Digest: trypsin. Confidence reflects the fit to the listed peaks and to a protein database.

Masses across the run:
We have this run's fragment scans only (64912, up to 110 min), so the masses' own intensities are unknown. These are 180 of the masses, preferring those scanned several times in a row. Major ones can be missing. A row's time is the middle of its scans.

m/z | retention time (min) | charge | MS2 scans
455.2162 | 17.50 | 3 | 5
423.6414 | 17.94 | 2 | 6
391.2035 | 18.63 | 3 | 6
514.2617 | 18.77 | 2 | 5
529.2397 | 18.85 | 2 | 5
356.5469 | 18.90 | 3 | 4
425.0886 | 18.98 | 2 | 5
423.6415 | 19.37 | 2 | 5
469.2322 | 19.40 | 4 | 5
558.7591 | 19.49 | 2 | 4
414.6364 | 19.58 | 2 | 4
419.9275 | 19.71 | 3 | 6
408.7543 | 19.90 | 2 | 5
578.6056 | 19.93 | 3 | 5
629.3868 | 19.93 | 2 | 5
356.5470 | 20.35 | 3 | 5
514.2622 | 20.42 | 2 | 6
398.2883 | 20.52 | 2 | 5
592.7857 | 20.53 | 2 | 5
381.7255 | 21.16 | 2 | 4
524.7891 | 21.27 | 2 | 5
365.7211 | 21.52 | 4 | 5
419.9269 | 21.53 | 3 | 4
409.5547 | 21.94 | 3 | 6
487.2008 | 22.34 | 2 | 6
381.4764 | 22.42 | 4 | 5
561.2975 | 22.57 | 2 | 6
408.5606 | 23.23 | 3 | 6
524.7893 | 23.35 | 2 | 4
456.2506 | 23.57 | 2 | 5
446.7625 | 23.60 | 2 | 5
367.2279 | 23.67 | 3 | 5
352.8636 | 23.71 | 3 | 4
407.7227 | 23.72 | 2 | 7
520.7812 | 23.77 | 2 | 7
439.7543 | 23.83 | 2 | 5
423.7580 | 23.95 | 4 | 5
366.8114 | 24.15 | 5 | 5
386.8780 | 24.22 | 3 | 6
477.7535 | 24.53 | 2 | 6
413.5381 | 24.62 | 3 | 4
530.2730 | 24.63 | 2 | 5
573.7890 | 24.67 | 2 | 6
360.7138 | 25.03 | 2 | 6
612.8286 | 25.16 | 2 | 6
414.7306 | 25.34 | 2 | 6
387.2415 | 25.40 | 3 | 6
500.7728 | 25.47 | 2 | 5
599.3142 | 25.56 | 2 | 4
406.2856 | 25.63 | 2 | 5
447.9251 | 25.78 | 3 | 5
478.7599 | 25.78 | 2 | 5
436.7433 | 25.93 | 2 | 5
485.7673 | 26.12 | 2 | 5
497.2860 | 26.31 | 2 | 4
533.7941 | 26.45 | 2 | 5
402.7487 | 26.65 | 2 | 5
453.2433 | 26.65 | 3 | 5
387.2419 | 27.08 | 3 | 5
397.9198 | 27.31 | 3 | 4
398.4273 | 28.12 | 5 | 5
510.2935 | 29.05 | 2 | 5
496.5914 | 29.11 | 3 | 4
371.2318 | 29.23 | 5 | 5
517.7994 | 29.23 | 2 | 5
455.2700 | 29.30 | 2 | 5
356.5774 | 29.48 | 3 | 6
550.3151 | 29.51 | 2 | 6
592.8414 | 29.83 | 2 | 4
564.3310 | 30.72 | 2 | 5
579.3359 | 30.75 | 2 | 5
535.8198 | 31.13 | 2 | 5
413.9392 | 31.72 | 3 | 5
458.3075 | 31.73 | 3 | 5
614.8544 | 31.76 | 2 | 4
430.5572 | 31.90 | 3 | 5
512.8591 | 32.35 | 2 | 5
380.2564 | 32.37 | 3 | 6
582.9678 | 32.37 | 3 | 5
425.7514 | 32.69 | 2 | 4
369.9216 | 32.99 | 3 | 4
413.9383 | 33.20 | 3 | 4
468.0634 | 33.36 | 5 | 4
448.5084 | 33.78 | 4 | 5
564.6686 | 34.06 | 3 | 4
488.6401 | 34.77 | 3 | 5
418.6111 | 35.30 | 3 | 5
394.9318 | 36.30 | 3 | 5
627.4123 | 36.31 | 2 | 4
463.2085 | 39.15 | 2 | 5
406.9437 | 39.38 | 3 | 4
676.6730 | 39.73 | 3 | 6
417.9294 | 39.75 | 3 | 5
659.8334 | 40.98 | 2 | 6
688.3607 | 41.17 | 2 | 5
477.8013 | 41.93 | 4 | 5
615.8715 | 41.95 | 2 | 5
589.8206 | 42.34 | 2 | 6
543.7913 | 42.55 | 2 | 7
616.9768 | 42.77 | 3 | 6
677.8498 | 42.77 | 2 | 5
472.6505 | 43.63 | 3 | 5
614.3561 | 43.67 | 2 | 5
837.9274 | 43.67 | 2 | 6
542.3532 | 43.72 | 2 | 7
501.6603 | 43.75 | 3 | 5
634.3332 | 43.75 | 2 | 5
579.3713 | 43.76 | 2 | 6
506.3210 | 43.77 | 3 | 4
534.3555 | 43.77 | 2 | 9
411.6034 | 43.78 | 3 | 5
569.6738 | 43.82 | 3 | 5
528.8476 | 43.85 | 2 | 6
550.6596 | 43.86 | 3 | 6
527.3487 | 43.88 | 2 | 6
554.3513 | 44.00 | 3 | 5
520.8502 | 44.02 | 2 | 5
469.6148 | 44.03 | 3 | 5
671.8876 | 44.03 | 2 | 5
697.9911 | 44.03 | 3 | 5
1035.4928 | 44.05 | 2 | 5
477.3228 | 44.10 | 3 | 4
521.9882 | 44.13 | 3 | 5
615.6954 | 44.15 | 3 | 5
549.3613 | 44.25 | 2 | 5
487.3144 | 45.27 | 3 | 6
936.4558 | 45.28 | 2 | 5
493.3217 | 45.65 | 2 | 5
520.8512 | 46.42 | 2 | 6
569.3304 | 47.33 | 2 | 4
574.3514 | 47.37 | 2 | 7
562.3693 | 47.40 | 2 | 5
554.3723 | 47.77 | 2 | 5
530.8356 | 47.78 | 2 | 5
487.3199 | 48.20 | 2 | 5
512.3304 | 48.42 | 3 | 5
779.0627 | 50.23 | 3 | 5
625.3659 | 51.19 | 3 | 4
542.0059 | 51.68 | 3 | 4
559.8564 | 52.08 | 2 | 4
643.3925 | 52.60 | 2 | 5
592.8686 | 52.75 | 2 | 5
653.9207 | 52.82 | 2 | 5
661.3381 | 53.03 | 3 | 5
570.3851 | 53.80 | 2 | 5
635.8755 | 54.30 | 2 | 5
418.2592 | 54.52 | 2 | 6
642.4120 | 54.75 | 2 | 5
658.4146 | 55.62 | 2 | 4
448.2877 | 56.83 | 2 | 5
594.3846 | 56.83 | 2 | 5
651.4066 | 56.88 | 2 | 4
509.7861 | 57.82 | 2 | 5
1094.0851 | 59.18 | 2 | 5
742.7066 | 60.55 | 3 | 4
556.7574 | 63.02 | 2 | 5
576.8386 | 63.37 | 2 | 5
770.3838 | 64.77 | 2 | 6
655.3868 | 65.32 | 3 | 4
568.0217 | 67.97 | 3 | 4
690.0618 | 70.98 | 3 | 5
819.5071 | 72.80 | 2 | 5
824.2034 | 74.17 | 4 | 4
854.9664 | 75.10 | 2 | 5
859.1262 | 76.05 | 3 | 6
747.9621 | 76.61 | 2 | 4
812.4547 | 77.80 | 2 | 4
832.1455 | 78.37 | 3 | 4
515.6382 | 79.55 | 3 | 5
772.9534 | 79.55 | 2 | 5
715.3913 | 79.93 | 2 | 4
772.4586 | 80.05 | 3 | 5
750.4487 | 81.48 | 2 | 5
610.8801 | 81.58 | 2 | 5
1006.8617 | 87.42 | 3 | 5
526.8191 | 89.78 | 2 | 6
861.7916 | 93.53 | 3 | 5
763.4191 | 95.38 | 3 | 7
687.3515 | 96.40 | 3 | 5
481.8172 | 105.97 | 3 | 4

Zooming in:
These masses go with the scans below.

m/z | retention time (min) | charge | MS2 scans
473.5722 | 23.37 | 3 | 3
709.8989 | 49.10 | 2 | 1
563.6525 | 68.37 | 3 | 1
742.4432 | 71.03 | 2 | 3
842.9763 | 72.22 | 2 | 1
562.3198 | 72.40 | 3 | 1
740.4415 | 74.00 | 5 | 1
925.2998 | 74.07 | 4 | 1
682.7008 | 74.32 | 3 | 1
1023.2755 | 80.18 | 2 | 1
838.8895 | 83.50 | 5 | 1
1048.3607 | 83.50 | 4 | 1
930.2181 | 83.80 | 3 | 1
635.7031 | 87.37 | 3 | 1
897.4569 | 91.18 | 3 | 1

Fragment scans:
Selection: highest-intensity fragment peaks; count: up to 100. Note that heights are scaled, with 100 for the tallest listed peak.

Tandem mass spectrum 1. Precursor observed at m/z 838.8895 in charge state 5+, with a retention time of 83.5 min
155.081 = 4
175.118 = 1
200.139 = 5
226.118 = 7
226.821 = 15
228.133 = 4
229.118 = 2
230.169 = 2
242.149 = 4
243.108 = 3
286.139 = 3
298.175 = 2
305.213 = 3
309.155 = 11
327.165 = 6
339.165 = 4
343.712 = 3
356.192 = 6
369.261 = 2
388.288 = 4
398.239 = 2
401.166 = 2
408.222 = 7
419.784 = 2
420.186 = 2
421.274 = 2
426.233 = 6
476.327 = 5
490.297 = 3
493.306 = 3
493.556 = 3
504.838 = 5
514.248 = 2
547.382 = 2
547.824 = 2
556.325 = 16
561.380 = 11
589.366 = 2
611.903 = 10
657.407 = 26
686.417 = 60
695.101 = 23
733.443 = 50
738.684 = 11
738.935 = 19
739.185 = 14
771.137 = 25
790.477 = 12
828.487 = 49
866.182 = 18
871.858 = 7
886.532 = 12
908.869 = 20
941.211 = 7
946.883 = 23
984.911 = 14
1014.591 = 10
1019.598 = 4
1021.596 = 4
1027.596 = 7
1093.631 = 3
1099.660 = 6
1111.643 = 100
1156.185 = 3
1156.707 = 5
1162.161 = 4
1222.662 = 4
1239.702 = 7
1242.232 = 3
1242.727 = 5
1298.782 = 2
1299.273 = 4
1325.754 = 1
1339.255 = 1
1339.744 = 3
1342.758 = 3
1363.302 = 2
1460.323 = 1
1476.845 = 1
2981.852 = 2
Sequence: (tmtpro)-K(tmtpro)TLGLTGEEK(tmtpro)IDIGDLQNLQPGATVPVTLTR
Conf.: 99%
Assignments: 155.081 (int. PG), 175.118 (y1+), 200.139 (int. NL-CO), 226.118 (int. QP), 228.133 (int. NL), 229.118 (int. ID), 242.149 (int. LQ), 243.108 (int. QN), 286.139 (int. DIG), 298.175 (int. TVP), 305.213 (whole tag), 327.165 (int. PGAT), 343.712 (y6++), 356.192 (int. LQN), 369.261 (b1++), 401.166 (int. DIGD), 419.784 (b2++), 426.233 (int. PGATV), 476.327 (b3++), 490.297 (y4+), 504.838 (b4++), 556.325 (y11++), 561.380 (b5++), 589.366 (y5+), 611.903 (b6++), 657.407 (b10+++), 686.417 (y6+), 695.101 (b11+++), 733.443 (b12+++), 771.137 (b13+++), 828.487 (b15+++), 866.182 (b16+++), 886.532 (y8+), 908.869 (b17+++), 946.883 (b18+++), 1014.591 (y10+), 1093.631 (y11-H2O+), 1099.660 (b12++), 1111.643 (y11+), 1239.702 (y12+), 1242.232 (b15++), 1242.727 (b15++ 13C)

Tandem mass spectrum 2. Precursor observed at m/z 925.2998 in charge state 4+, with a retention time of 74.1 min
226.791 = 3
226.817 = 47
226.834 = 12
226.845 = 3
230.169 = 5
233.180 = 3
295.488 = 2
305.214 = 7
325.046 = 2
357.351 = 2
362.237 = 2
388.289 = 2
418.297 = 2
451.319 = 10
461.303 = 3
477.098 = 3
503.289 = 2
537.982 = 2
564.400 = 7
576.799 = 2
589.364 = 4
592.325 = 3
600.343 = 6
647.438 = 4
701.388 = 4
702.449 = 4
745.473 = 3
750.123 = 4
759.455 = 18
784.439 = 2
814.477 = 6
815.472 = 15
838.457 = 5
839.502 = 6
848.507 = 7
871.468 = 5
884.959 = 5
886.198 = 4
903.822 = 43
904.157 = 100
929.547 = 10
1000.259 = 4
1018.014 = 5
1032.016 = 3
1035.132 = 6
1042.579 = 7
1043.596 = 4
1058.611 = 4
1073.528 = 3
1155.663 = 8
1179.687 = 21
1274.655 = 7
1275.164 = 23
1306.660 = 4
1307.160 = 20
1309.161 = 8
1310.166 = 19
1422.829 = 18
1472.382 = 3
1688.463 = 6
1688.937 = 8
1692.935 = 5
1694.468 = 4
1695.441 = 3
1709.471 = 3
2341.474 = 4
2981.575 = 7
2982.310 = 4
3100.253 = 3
Sequence: (tmtpro)-GVQLHNEK(tmtpro)DLTK(tmtpro)PAVLEVITPTQVR
Conf.: 99%
Assignments: 305.214 (whole tag), 362.237 (b1+), 461.303 (b2+), 503.289 (y4+), 589.364 (b3+), 600.343 (y5+), 647.438 (int. LTK(tmtpro)), 701.388 (y6+), 702.449 (b4+), 759.455 (b12+++), 814.477 (y7+), 815.472 (b9++), 839.502 (b5+), 848.507 (b15+++), 886.198 (b16+++), 1035.132 (y16++), 1042.579 (y9+), 1155.663 (y10+), 1422.829 (y13+)

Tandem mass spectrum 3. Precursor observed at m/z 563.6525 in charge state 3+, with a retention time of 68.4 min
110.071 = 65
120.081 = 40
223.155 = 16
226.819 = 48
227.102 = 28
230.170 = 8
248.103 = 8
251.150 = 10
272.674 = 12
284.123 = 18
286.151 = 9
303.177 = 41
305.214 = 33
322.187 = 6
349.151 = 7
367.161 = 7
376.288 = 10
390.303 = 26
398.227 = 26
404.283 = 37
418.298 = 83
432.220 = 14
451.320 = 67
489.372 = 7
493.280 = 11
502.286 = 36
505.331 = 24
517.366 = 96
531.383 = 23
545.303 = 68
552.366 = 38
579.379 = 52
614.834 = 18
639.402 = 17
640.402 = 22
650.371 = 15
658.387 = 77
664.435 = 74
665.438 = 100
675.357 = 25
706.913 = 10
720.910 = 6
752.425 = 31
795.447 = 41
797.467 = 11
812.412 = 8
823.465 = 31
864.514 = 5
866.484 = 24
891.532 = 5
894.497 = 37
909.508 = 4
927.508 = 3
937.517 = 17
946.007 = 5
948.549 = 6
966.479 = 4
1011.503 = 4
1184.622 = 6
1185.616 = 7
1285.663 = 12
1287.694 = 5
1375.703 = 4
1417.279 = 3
Sequence: (tmtpro)-VTGW(kyn)AAHIIEQR
Conf.: 90%
Assignments: 110.071 (imm H), 286.151 (y2-NH3+), 303.177 (y2+), 305.214 (whole tag), 322.187 (int. AHI), 349.151 (int. TGW(kyn)), 376.288 (a1+), 398.227 (y6++), 404.283 (b1+), 432.220 (y3+), 493.280 (int. HIIE), 505.331 (b2+), 545.303 (y4+), 658.387 (y5+), 752.425 (b4+), 795.447 (y6+), 823.465 (b5+), 866.484 (y7+), 894.497 (b6+), 937.517 (y8+), 1184.622 (y10+), 1185.616 (y10+ 13C), 1285.663 (y11+)

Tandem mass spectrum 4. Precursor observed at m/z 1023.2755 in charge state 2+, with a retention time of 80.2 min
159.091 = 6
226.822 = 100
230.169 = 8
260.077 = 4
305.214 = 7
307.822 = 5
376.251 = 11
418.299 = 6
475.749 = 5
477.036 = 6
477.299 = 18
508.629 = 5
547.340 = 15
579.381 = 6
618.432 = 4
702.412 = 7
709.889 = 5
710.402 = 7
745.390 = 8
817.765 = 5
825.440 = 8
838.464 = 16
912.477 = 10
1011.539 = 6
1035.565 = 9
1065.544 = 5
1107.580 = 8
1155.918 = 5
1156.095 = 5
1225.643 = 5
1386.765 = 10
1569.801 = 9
Sequence: no peptide assigned
Part of the spectrum fits: (tmtpro)-ATPQWFVSMDQK(tmtpro)/2 at m/z 1023.55, with 477.299 (b2+), 579.381 (y2+), 702.412 (b4+), 825.440 (y4+), 912.477 (y5+), 1011.539 (y6+), 1035.565 (b6+), 1569.801 (y10+)

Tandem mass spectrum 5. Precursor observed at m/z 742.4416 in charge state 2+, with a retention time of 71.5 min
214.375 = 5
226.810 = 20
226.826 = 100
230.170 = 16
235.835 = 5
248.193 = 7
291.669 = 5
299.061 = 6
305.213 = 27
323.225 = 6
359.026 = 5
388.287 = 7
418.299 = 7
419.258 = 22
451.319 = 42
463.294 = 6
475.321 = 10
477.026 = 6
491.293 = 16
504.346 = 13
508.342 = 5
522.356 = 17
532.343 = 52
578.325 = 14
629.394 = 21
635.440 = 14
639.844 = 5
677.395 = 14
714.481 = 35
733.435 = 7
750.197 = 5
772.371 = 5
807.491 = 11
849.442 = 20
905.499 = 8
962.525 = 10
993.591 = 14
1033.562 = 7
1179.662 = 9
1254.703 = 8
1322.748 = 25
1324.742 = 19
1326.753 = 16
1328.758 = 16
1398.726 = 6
Sequence: (tmtpro)-WSVGDIAK(tmtpro)
Conf.: 99%
Assignments: 305.213 (whole tag), 451.319 (y1+), 463.294 (a1+), 491.293 (b1+), 504.346 (y2-H2O+), 522.356 (y2+), 578.325 (b2+), 635.440 (y3+), 677.395 (b3+), 733.435 (precursor-H2O++), 807.491 (y5+), 849.442 (b5+), 962.525 (b6+), 993.591 (y7+), 1033.562 (b7+)

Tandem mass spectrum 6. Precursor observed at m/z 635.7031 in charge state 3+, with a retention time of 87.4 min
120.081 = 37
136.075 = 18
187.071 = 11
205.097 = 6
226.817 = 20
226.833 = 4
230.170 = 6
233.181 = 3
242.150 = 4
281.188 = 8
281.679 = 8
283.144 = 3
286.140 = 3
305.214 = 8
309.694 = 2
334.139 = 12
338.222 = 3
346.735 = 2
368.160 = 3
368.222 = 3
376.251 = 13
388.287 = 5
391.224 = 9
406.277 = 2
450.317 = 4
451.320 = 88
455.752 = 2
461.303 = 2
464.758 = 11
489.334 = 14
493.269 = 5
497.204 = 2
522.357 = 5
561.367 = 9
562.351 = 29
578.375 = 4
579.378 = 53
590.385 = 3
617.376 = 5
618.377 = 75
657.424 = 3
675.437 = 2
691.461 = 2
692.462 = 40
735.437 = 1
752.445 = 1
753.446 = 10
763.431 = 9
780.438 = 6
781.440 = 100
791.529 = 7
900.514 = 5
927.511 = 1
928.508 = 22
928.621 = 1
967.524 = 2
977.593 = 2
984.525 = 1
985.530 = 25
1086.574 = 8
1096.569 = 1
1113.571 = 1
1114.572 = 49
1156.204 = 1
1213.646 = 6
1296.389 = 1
Sequence: (tmtpro)-ALEYFGEVLQK(tmtpro)
Conf.: 99%
Assignments: 120.081 (imm F), 136.075 (imm Y), 187.071 (int. GE), 205.097 (int. FG), 242.150 (int. LQ), 281.679 (y2-NH3++), 286.140 (int. GEV), 305.214 (whole tag), 334.139 (int. FGE), 338.222 (y3-NH3++), 346.735 (y3++), 368.160 (int. YFG), 376.251 (b1+), 451.320 (y1+), 489.334 (b2+), 497.204 (int. EYFG), 561.367 (y2-H2O+), 562.351 (y2-NH3+), 579.378 (y2+), 590.385 (a3+), 618.377 (b3+), 675.437 (y3-NH3+), 692.462 (y3+), 753.446 (a4+), 763.431 (b4-H2O+), 781.440 (b4+), 791.529 (y4+), 900.514 (a5+), 928.508 (b5+), 967.524 (b6-H2O+), 977.593 (y6+), 985.530 (b6+), 1086.574 (a7+), 1096.569 (b7-H2O+), 1114.572 (b7+), 1213.646 (b8+)

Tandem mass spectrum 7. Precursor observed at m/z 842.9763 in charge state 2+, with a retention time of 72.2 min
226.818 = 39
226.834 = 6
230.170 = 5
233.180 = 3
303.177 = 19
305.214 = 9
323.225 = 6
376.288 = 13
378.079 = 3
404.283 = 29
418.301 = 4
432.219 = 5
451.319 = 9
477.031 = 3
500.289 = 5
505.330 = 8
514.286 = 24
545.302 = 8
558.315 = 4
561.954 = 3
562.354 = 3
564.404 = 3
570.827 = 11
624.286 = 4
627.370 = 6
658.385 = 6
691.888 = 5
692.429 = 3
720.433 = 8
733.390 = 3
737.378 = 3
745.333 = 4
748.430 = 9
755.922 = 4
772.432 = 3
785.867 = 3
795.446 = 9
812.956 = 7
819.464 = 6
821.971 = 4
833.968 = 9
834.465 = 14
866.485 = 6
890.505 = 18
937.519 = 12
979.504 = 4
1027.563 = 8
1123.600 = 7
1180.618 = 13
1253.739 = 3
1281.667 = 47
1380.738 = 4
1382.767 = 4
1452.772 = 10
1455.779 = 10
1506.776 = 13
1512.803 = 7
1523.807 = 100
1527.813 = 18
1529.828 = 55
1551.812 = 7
Against scan 3, the neutral mass is about 4.00 Da lighter. Shared peaks include scan 3's b2+, y2+, y3+, y4+, y5+, y6+, y7+ and y8+. Moved by the same mass: that scan's b4+ to 748.430, b5+ to 819.464, b6+ to 890.505, y10+ to 1180.618, y11+ to 1281.667.
Sequence: (tmtpro)-VTGWAAHIIEQR
Conf.: 99%
Assignments: 303.177 (y2+), 305.214 (whole tag), 376.288 (a1+), 404.283 (b1+), 432.219 (y3+), 505.330 (b2+), 514.286 (b7++), 545.302 (y4+), 562.354 (b3+), 570.827 (b8++), 627.370 (b9++), 658.385 (y5+), 691.888 (b10++), 720.433 (a4+), 748.430 (b4+), 755.922 (b11++), 795.446 (y6+), 819.464 (b5+), 833.968 (precursor-H2O++), 834.465 (precursor-NH3++), 866.485 (y7+), 890.505 (b6+), 937.519 (y8+), 1027.563 (b7+), 1123.600 (y9+), 1180.618 (y10+), 1253.739 (b9+), 1281.667 (y11+), 1382.767 (b10+)

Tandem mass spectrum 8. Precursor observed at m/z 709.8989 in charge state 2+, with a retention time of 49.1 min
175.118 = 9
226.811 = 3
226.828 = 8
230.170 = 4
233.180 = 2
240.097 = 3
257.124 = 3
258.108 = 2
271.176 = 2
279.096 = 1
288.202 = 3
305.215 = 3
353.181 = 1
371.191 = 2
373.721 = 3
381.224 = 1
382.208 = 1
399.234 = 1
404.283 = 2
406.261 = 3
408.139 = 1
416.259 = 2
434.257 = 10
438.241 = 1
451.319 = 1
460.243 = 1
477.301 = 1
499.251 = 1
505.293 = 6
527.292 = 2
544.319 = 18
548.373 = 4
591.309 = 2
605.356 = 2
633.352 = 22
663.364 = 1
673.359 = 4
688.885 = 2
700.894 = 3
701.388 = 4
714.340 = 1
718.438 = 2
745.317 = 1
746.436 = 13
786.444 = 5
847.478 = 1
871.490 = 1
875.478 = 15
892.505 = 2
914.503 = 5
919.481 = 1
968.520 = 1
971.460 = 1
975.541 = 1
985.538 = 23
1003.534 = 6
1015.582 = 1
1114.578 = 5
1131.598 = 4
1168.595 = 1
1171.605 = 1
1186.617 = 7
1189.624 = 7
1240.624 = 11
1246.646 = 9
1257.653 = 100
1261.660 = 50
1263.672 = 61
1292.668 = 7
Sequence: (tmtpro)-EAQIEQQLR
Conf.: 99%
Assignments: 175.118 (y1+), 271.176 (y2-NH3+), 288.202 (y2+), 305.215 (whole tag), 353.181 (int. QIE-H2O), 371.191 (int. QIE), 399.234 (y3-NH3+), 406.261 (a1+), 416.259 (y3+), 434.257 (b1+), 477.301 (a2+), 499.251 (int. QIEQ), 505.293 (b2+), 527.292 (y4-NH3+), 544.319 (y4+), 605.356 (a3+), 633.352 (b3+), 673.359 (y5+), 700.894 (precursor-H2O++), 701.388 (precursor-NH3++), 718.438 (a4+), 746.436 (b4+), 786.444 (y6+), 847.478 (a5+), 875.478 (b5+), 914.503 (y7+), 968.520 (y8-NH3+), 975.541 (a6+), 985.538 (y8+), 1003.534 (b6+), 1131.598 (b7+)

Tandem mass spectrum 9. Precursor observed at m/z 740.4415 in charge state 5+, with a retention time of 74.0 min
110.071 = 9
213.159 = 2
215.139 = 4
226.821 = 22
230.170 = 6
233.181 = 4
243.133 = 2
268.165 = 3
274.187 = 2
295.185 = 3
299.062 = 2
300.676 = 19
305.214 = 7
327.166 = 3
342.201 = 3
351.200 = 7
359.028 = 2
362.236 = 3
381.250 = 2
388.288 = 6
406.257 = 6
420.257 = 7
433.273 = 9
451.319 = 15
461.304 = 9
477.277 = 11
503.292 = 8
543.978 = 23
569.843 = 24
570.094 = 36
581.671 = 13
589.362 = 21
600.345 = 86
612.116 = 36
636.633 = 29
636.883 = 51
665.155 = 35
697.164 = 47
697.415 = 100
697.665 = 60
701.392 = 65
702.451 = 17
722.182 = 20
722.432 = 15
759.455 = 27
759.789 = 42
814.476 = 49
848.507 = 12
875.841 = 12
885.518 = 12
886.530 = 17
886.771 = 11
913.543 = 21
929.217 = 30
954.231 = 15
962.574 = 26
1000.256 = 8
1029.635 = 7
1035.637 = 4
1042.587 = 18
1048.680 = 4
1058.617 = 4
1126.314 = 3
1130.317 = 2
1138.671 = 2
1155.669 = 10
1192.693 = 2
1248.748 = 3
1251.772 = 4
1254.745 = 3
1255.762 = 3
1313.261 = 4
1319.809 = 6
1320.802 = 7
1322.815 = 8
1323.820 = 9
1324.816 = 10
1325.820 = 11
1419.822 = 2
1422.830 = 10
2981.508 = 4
Same neutral mass as scan 2, in a different charge state and at about the same time. Recurring here: that scan's b15+++, y4+, y5+, y6+, y7+, y9+, y10+ and y13+.
Sequence: (tmtpro)-GVQLHNEK(tmtpro)DLTK(tmtpro)PAVLEVITPTQVR
Conf.: 99%
Assignments: 110.071 (imm H), 268.165 (int. PAV), 274.187 (y2+), 300.676 (y5++), 305.214 (whole tag), 327.166 (int. PTQ), 342.201 (int. VLE), 351.200 (y6++), 362.236 (b1+), 381.250 (int. PAVL), 420.257 (b5++), 461.304 (b2+), 477.277 (b6++), 503.292 (y4+), 543.978 (b9+++), 581.671 (b10+++), 589.362 (b3+), 600.345 (y5+), 701.392 (y6+), 702.451 (b4+), 759.455 (b12+++), 759.789 (b12+++ 13C), 814.476 (y7+), 848.507 (b15+++), 913.543 (y8+), 929.217 (b17+++), 1042.587 (y9+), 1138.671 (b12++), 1155.669 (y10+), 1254.745 (y11+), 1422.830 (y13+)

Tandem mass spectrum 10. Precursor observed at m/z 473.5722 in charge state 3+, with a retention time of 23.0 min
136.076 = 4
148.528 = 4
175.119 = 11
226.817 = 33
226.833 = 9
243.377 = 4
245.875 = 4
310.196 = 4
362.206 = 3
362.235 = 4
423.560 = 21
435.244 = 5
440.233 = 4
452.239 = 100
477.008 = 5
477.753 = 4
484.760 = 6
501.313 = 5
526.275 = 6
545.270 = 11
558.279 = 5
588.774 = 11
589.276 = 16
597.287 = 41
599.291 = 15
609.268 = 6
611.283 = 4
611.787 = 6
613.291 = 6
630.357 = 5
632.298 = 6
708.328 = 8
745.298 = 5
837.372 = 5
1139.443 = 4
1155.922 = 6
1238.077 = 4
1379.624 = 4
Sequence: (tmtpro)-GREYSAM(ox)ER
Conf.: 90%
Assignments: 136.076 (imm Y), 175.119 (y1+), 362.235 (b1+), 440.233 (b5-H2O++), 452.239 (precursor-CH4SO+++), 484.760 (b6++), 501.313 (b2-NH3+), 545.270 (y5-CH4SO+), 558.279 (b7++), 609.268 (y5+), 630.357 (b3-NH3+), 708.328 (y6-CH4SO+), 837.372 (y7-CH4SO+)

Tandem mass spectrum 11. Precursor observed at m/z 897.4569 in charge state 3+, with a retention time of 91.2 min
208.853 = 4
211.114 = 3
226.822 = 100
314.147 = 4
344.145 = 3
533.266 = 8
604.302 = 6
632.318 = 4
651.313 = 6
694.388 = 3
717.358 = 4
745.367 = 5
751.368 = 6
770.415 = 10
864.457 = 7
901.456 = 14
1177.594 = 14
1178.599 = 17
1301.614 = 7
Sequence: (tmtpro)-FGFNMIDDGLVGQQLFAGEATR
Conf.: 90%
Assignments: 314.147 (int. GQQ), 344.145 (int. IDD), 533.266 (y5+), 604.302 (y6+), 751.368 (y7+), 770.415 (b4+), 864.457 (y8+), 901.456 (b5+), 1177.594 (y11+), 1178.599 (y11+ 13C), 1301.614 (b9+)

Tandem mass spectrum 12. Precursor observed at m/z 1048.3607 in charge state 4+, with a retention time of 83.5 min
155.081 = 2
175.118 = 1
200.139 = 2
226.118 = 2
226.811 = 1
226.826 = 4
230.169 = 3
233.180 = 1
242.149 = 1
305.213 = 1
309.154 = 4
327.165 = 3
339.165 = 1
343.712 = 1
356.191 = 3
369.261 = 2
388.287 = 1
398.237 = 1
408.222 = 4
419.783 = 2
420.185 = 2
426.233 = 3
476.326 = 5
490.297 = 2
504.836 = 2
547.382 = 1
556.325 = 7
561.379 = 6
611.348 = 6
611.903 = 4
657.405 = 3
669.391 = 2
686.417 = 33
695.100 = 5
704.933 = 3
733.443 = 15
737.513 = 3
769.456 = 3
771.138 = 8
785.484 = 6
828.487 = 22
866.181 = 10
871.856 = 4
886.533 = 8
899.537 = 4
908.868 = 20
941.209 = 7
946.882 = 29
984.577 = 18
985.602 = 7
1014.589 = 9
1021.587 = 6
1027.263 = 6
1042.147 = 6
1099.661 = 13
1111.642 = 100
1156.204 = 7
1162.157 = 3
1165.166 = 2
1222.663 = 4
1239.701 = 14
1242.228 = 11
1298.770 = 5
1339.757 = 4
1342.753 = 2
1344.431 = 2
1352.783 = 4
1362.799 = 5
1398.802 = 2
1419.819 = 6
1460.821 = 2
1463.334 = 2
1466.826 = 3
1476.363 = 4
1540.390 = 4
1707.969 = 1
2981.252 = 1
Same neutral mass as scan 1, in a different charge state and at about the same time. Recurring here: that scan's y4+, y6+, y6++, y8+, y10+, y11+, y11++ and y12+.
Sequence: (tmtpro)-K(tmtpro)TLGLTGEEK(tmtpro)IDIGDLQNLQPGATVPVTLTR
Conf.: 99%
Assignments: 155.081 (int. PG), 175.118 (y1+), 226.118 (int. QP), 242.149 (int. LQ), 305.213 (whole tag), 327.165 (int. PGAT), 343.712 (y6++), 356.191 (int. LQN), 369.261 (b1++), 419.783 (b2++), 426.233 (int. PGATV), 476.326 (b3++), 490.297 (y4+), 504.836 (b4++), 556.325 (y11++), 561.379 (b5++), 611.348 (y12-H2O++), 611.903 (b6++), 657.405 (b10+++), 669.391 (y6-NH3+), 686.417 (y6+), 695.100 (b11+++), 704.933 (b8++), 733.443 (b12+++), 737.513 (b1+), 769.456 (b9++), 771.138 (b13+++), 785.484 (y7+), 828.487 (b15+++), 866.181 (b16+++), 886.533 (y8+), 908.868 (b17+++), 946.882 (b18+++), 984.577 (b19+++), 985.602 (b10++), 1014.589 (y10+), 1027.263 (b20+++), 1042.147 (b11++), 1099.661 (b12++), 1111.642 (y11+), 1156.204 (b13++), 1239.701 (y12+), 1242.228 (b15++), 1298.770 (b16++), 1352.783 (y13+), 1362.799 (b17++), 1419.819 (b18++), 1466.826 (y14+), 1476.363 (b19++), 1540.390 (b20++), 1707.969 (y16+)

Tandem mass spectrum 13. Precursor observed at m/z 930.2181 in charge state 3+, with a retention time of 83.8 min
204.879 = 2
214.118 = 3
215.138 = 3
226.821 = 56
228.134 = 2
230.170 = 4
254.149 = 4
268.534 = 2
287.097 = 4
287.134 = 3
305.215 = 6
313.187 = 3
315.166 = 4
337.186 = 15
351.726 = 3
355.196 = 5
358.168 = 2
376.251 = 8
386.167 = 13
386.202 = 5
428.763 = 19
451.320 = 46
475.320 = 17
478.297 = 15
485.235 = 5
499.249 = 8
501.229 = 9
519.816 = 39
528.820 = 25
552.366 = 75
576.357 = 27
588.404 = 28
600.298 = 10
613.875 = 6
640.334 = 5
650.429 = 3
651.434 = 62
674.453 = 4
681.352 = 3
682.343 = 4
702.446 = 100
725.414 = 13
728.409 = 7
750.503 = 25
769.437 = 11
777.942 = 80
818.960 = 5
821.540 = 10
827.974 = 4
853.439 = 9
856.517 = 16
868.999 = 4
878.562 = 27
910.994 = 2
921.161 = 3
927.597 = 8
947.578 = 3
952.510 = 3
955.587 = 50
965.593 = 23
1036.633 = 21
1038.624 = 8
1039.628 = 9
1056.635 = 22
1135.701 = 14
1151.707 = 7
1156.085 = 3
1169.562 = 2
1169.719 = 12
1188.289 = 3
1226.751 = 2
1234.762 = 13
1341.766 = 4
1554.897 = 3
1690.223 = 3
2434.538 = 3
Sequence: (tmtpro)-AVINPGVTIGDNVVVASGAVVTK(tmtpro)
Conf.: 99%
Assignments: 214.118 (int. NV), 215.138 (int. TI), 228.134 (int. IN), 254.149 (int. PGV), 287.097 (int. GDN), 287.134 (int. ASGA), 305.215 (whole tag), 313.187 (int. NVV), 315.166 (int. VASG), 355.196 (int. PGVT), 376.251 (b1+), 386.167 (int. GDNV), 451.320 (y1+), 475.320 (b2+), 552.366 (y2+), 588.404 (b3+), 651.434 (y3+), 674.453 (a4+), 702.446 (b4+), 750.503 (y4+), 821.540 (y5+), 856.517 (b6+), 878.562 (y6+), 927.597 (a7+), 947.578 (y7-H2O+), 955.587 (b7+), 965.593 (y7+), 1036.633 (y8+), 1038.624 (b8-H2O+), 1039.628 (b8-H2O+ 13C), 1056.635 (b8+), 1135.701 (y9+), 1151.707 (b9-H2O+), 1169.719 (b9+), 1226.751 (b10+), 1234.762 (y10+), 1341.766 (b11+)

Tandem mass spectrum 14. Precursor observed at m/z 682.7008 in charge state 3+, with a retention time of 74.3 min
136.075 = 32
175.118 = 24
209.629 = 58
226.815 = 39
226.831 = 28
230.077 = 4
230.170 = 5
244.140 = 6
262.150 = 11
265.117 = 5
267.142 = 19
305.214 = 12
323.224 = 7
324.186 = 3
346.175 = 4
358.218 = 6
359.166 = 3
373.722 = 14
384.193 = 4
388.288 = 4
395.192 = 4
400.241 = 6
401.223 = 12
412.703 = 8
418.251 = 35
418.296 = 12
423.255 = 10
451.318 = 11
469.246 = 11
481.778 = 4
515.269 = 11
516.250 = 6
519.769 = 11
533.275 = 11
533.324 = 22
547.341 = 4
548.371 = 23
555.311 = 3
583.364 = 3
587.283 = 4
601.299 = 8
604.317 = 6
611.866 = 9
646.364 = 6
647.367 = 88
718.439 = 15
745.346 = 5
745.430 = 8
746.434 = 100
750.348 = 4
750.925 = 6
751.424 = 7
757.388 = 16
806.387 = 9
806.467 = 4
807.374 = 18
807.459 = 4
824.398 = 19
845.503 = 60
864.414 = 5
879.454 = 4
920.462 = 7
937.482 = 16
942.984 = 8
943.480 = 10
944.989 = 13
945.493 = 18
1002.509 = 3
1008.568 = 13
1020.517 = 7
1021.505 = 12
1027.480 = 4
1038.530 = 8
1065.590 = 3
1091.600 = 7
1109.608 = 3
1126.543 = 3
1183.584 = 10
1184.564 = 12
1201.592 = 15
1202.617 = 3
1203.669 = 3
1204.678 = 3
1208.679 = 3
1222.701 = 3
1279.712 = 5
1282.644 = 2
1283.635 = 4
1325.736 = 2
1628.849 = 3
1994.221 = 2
Sequence: (tmtpro)-LDNVVYTLGYAN(deam)SRR
Conf.: 99%
Assignments: 136.075 (imm Y), 175.118 (y1+), 209.629 (y3++), 230.077 (int. DN), 244.140 (int. SR), 265.117 (int. YT), 267.142 (y4++), 305.214 (whole tag), 359.166 (int. N(deam)SR), 384.193 (y6++), 400.241 (y3-H2O+), 401.223 (y3-NH3+), 412.703 (y7++), 418.251 (y3+), 418.296 (b1+), 469.246 (y8++), 515.269 (y4-H2O+), 516.250 (y4-NH3+), 519.769 (y9++), 533.275 (y4+), 533.324 (b2+), 587.283 (y5-NH3+), 601.299 (y10++), 604.317 (y5+), 647.367 (b3+), 718.439 (a4+), 746.434 (b4+), 750.348 (y6-NH3+), 757.388 (y13++), 806.387 (y7-H2O+), 807.374 (y7-NH3+), 824.398 (y7+), 845.503 (b5+), 920.462 (y8-NH3+), 937.482 (y8+), 1008.568 (b6+), 1020.517 (y9-H2O+), 1021.505 (y9-NH3+), 1038.530 (y9+), 1091.600 (b7-H2O+), 1109.608 (b7+), 1183.584 (y10-H2O+), 1184.564 (y10-NH3+), 1201.592 (y10+), 1204.678 (b8-H2O+), 1222.701 (b8+), 1279.712 (b9+), 1282.644 (y11-H2O+), 1283.635 (y11-NH3+), 1628.849 (b12+)

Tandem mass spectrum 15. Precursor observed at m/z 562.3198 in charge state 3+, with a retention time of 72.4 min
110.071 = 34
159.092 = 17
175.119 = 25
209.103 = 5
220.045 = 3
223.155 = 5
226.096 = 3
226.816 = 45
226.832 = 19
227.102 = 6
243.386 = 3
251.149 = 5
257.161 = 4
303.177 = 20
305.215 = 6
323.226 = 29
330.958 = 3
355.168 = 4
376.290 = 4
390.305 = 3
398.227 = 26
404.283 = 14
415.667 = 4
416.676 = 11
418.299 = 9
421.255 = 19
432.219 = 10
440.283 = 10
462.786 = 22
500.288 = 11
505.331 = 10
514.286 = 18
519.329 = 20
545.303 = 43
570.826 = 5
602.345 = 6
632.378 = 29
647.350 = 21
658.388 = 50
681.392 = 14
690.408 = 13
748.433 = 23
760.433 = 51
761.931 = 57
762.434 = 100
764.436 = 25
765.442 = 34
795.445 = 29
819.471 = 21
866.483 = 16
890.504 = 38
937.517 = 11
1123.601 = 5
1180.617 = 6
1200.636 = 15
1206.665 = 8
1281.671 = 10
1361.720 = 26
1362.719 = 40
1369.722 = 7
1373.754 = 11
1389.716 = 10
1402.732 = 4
The same neutral mass as scan 7, at another charge and at about the same time. Shared peaks include that scan's y4+, y5+, y6+, y7+, y8+, y9+, y10+ and y11+.
Sequence: (tmtpro)-VTGWAAHIIEQR
Conf.: 99%
Assignments: 110.071 (imm H), 159.092 (imm W), 175.119 (y1+), 303.177 (y2+), 305.215 (whole tag), 376.290 (a1+), 398.227 (y6++), 404.283 (b1+), 432.219 (y3+), 505.331 (b2+), 514.286 (b7++), 545.303 (y4+), 570.826 (b8++), 658.388 (y5+), 748.433 (b4+), 795.445 (y6+), 819.471 (b5+), 866.483 (y7+), 890.504 (b6+), 937.517 (y8+), 1123.601 (y9+), 1180.617 (y10+), 1281.671 (y11+)

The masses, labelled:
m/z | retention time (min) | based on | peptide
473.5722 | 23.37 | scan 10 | (tmtpro)-GREYSAM(ox)ER
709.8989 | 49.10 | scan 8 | (tmtpro)-EAQIEQQLR
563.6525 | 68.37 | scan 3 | (tmtpro)-VTGW(kyn)AAHIIEQR
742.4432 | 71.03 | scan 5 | (tmtpro)-WSVGDIAK(tmtpro)
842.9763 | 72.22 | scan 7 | (tmtpro)-VTGWAAHIIEQR
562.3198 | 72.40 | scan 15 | (tmtpro)-VTGWAAHIIEQR
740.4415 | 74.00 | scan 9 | (tmtpro)-GVQLHNEK(tmtpro)DLTK(tmtpro)PAVLEVITPTQVR
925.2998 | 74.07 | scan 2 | (tmtpro)-GVQLHNEK(tmtpro)DLTK(tmtpro)PAVLEVITPTQVR
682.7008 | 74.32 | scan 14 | (tmtpro)-LDNVVYTLGYAN(deam)SRR
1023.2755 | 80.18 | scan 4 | not assigned
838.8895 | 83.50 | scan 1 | (tmtpro)-K(tmtpro)TLGLTGEEK(tmtpro)IDIGDLQNLQPGATVPVTLTR
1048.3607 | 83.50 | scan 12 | (tmtpro)-K(tmtpro)TLGLTGEEK(tmtpro)IDIGDLQNLQPGATVPVTLTR
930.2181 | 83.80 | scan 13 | (tmtpro)-AVINPGVTIGDNVVVASGAVVTK(tmtpro)
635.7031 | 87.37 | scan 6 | (tmtpro)-ALEYFGEVLQK(tmtpro)
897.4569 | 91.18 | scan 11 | (tmtpro)-FGFNMIDDGLVGQQLFAGEATR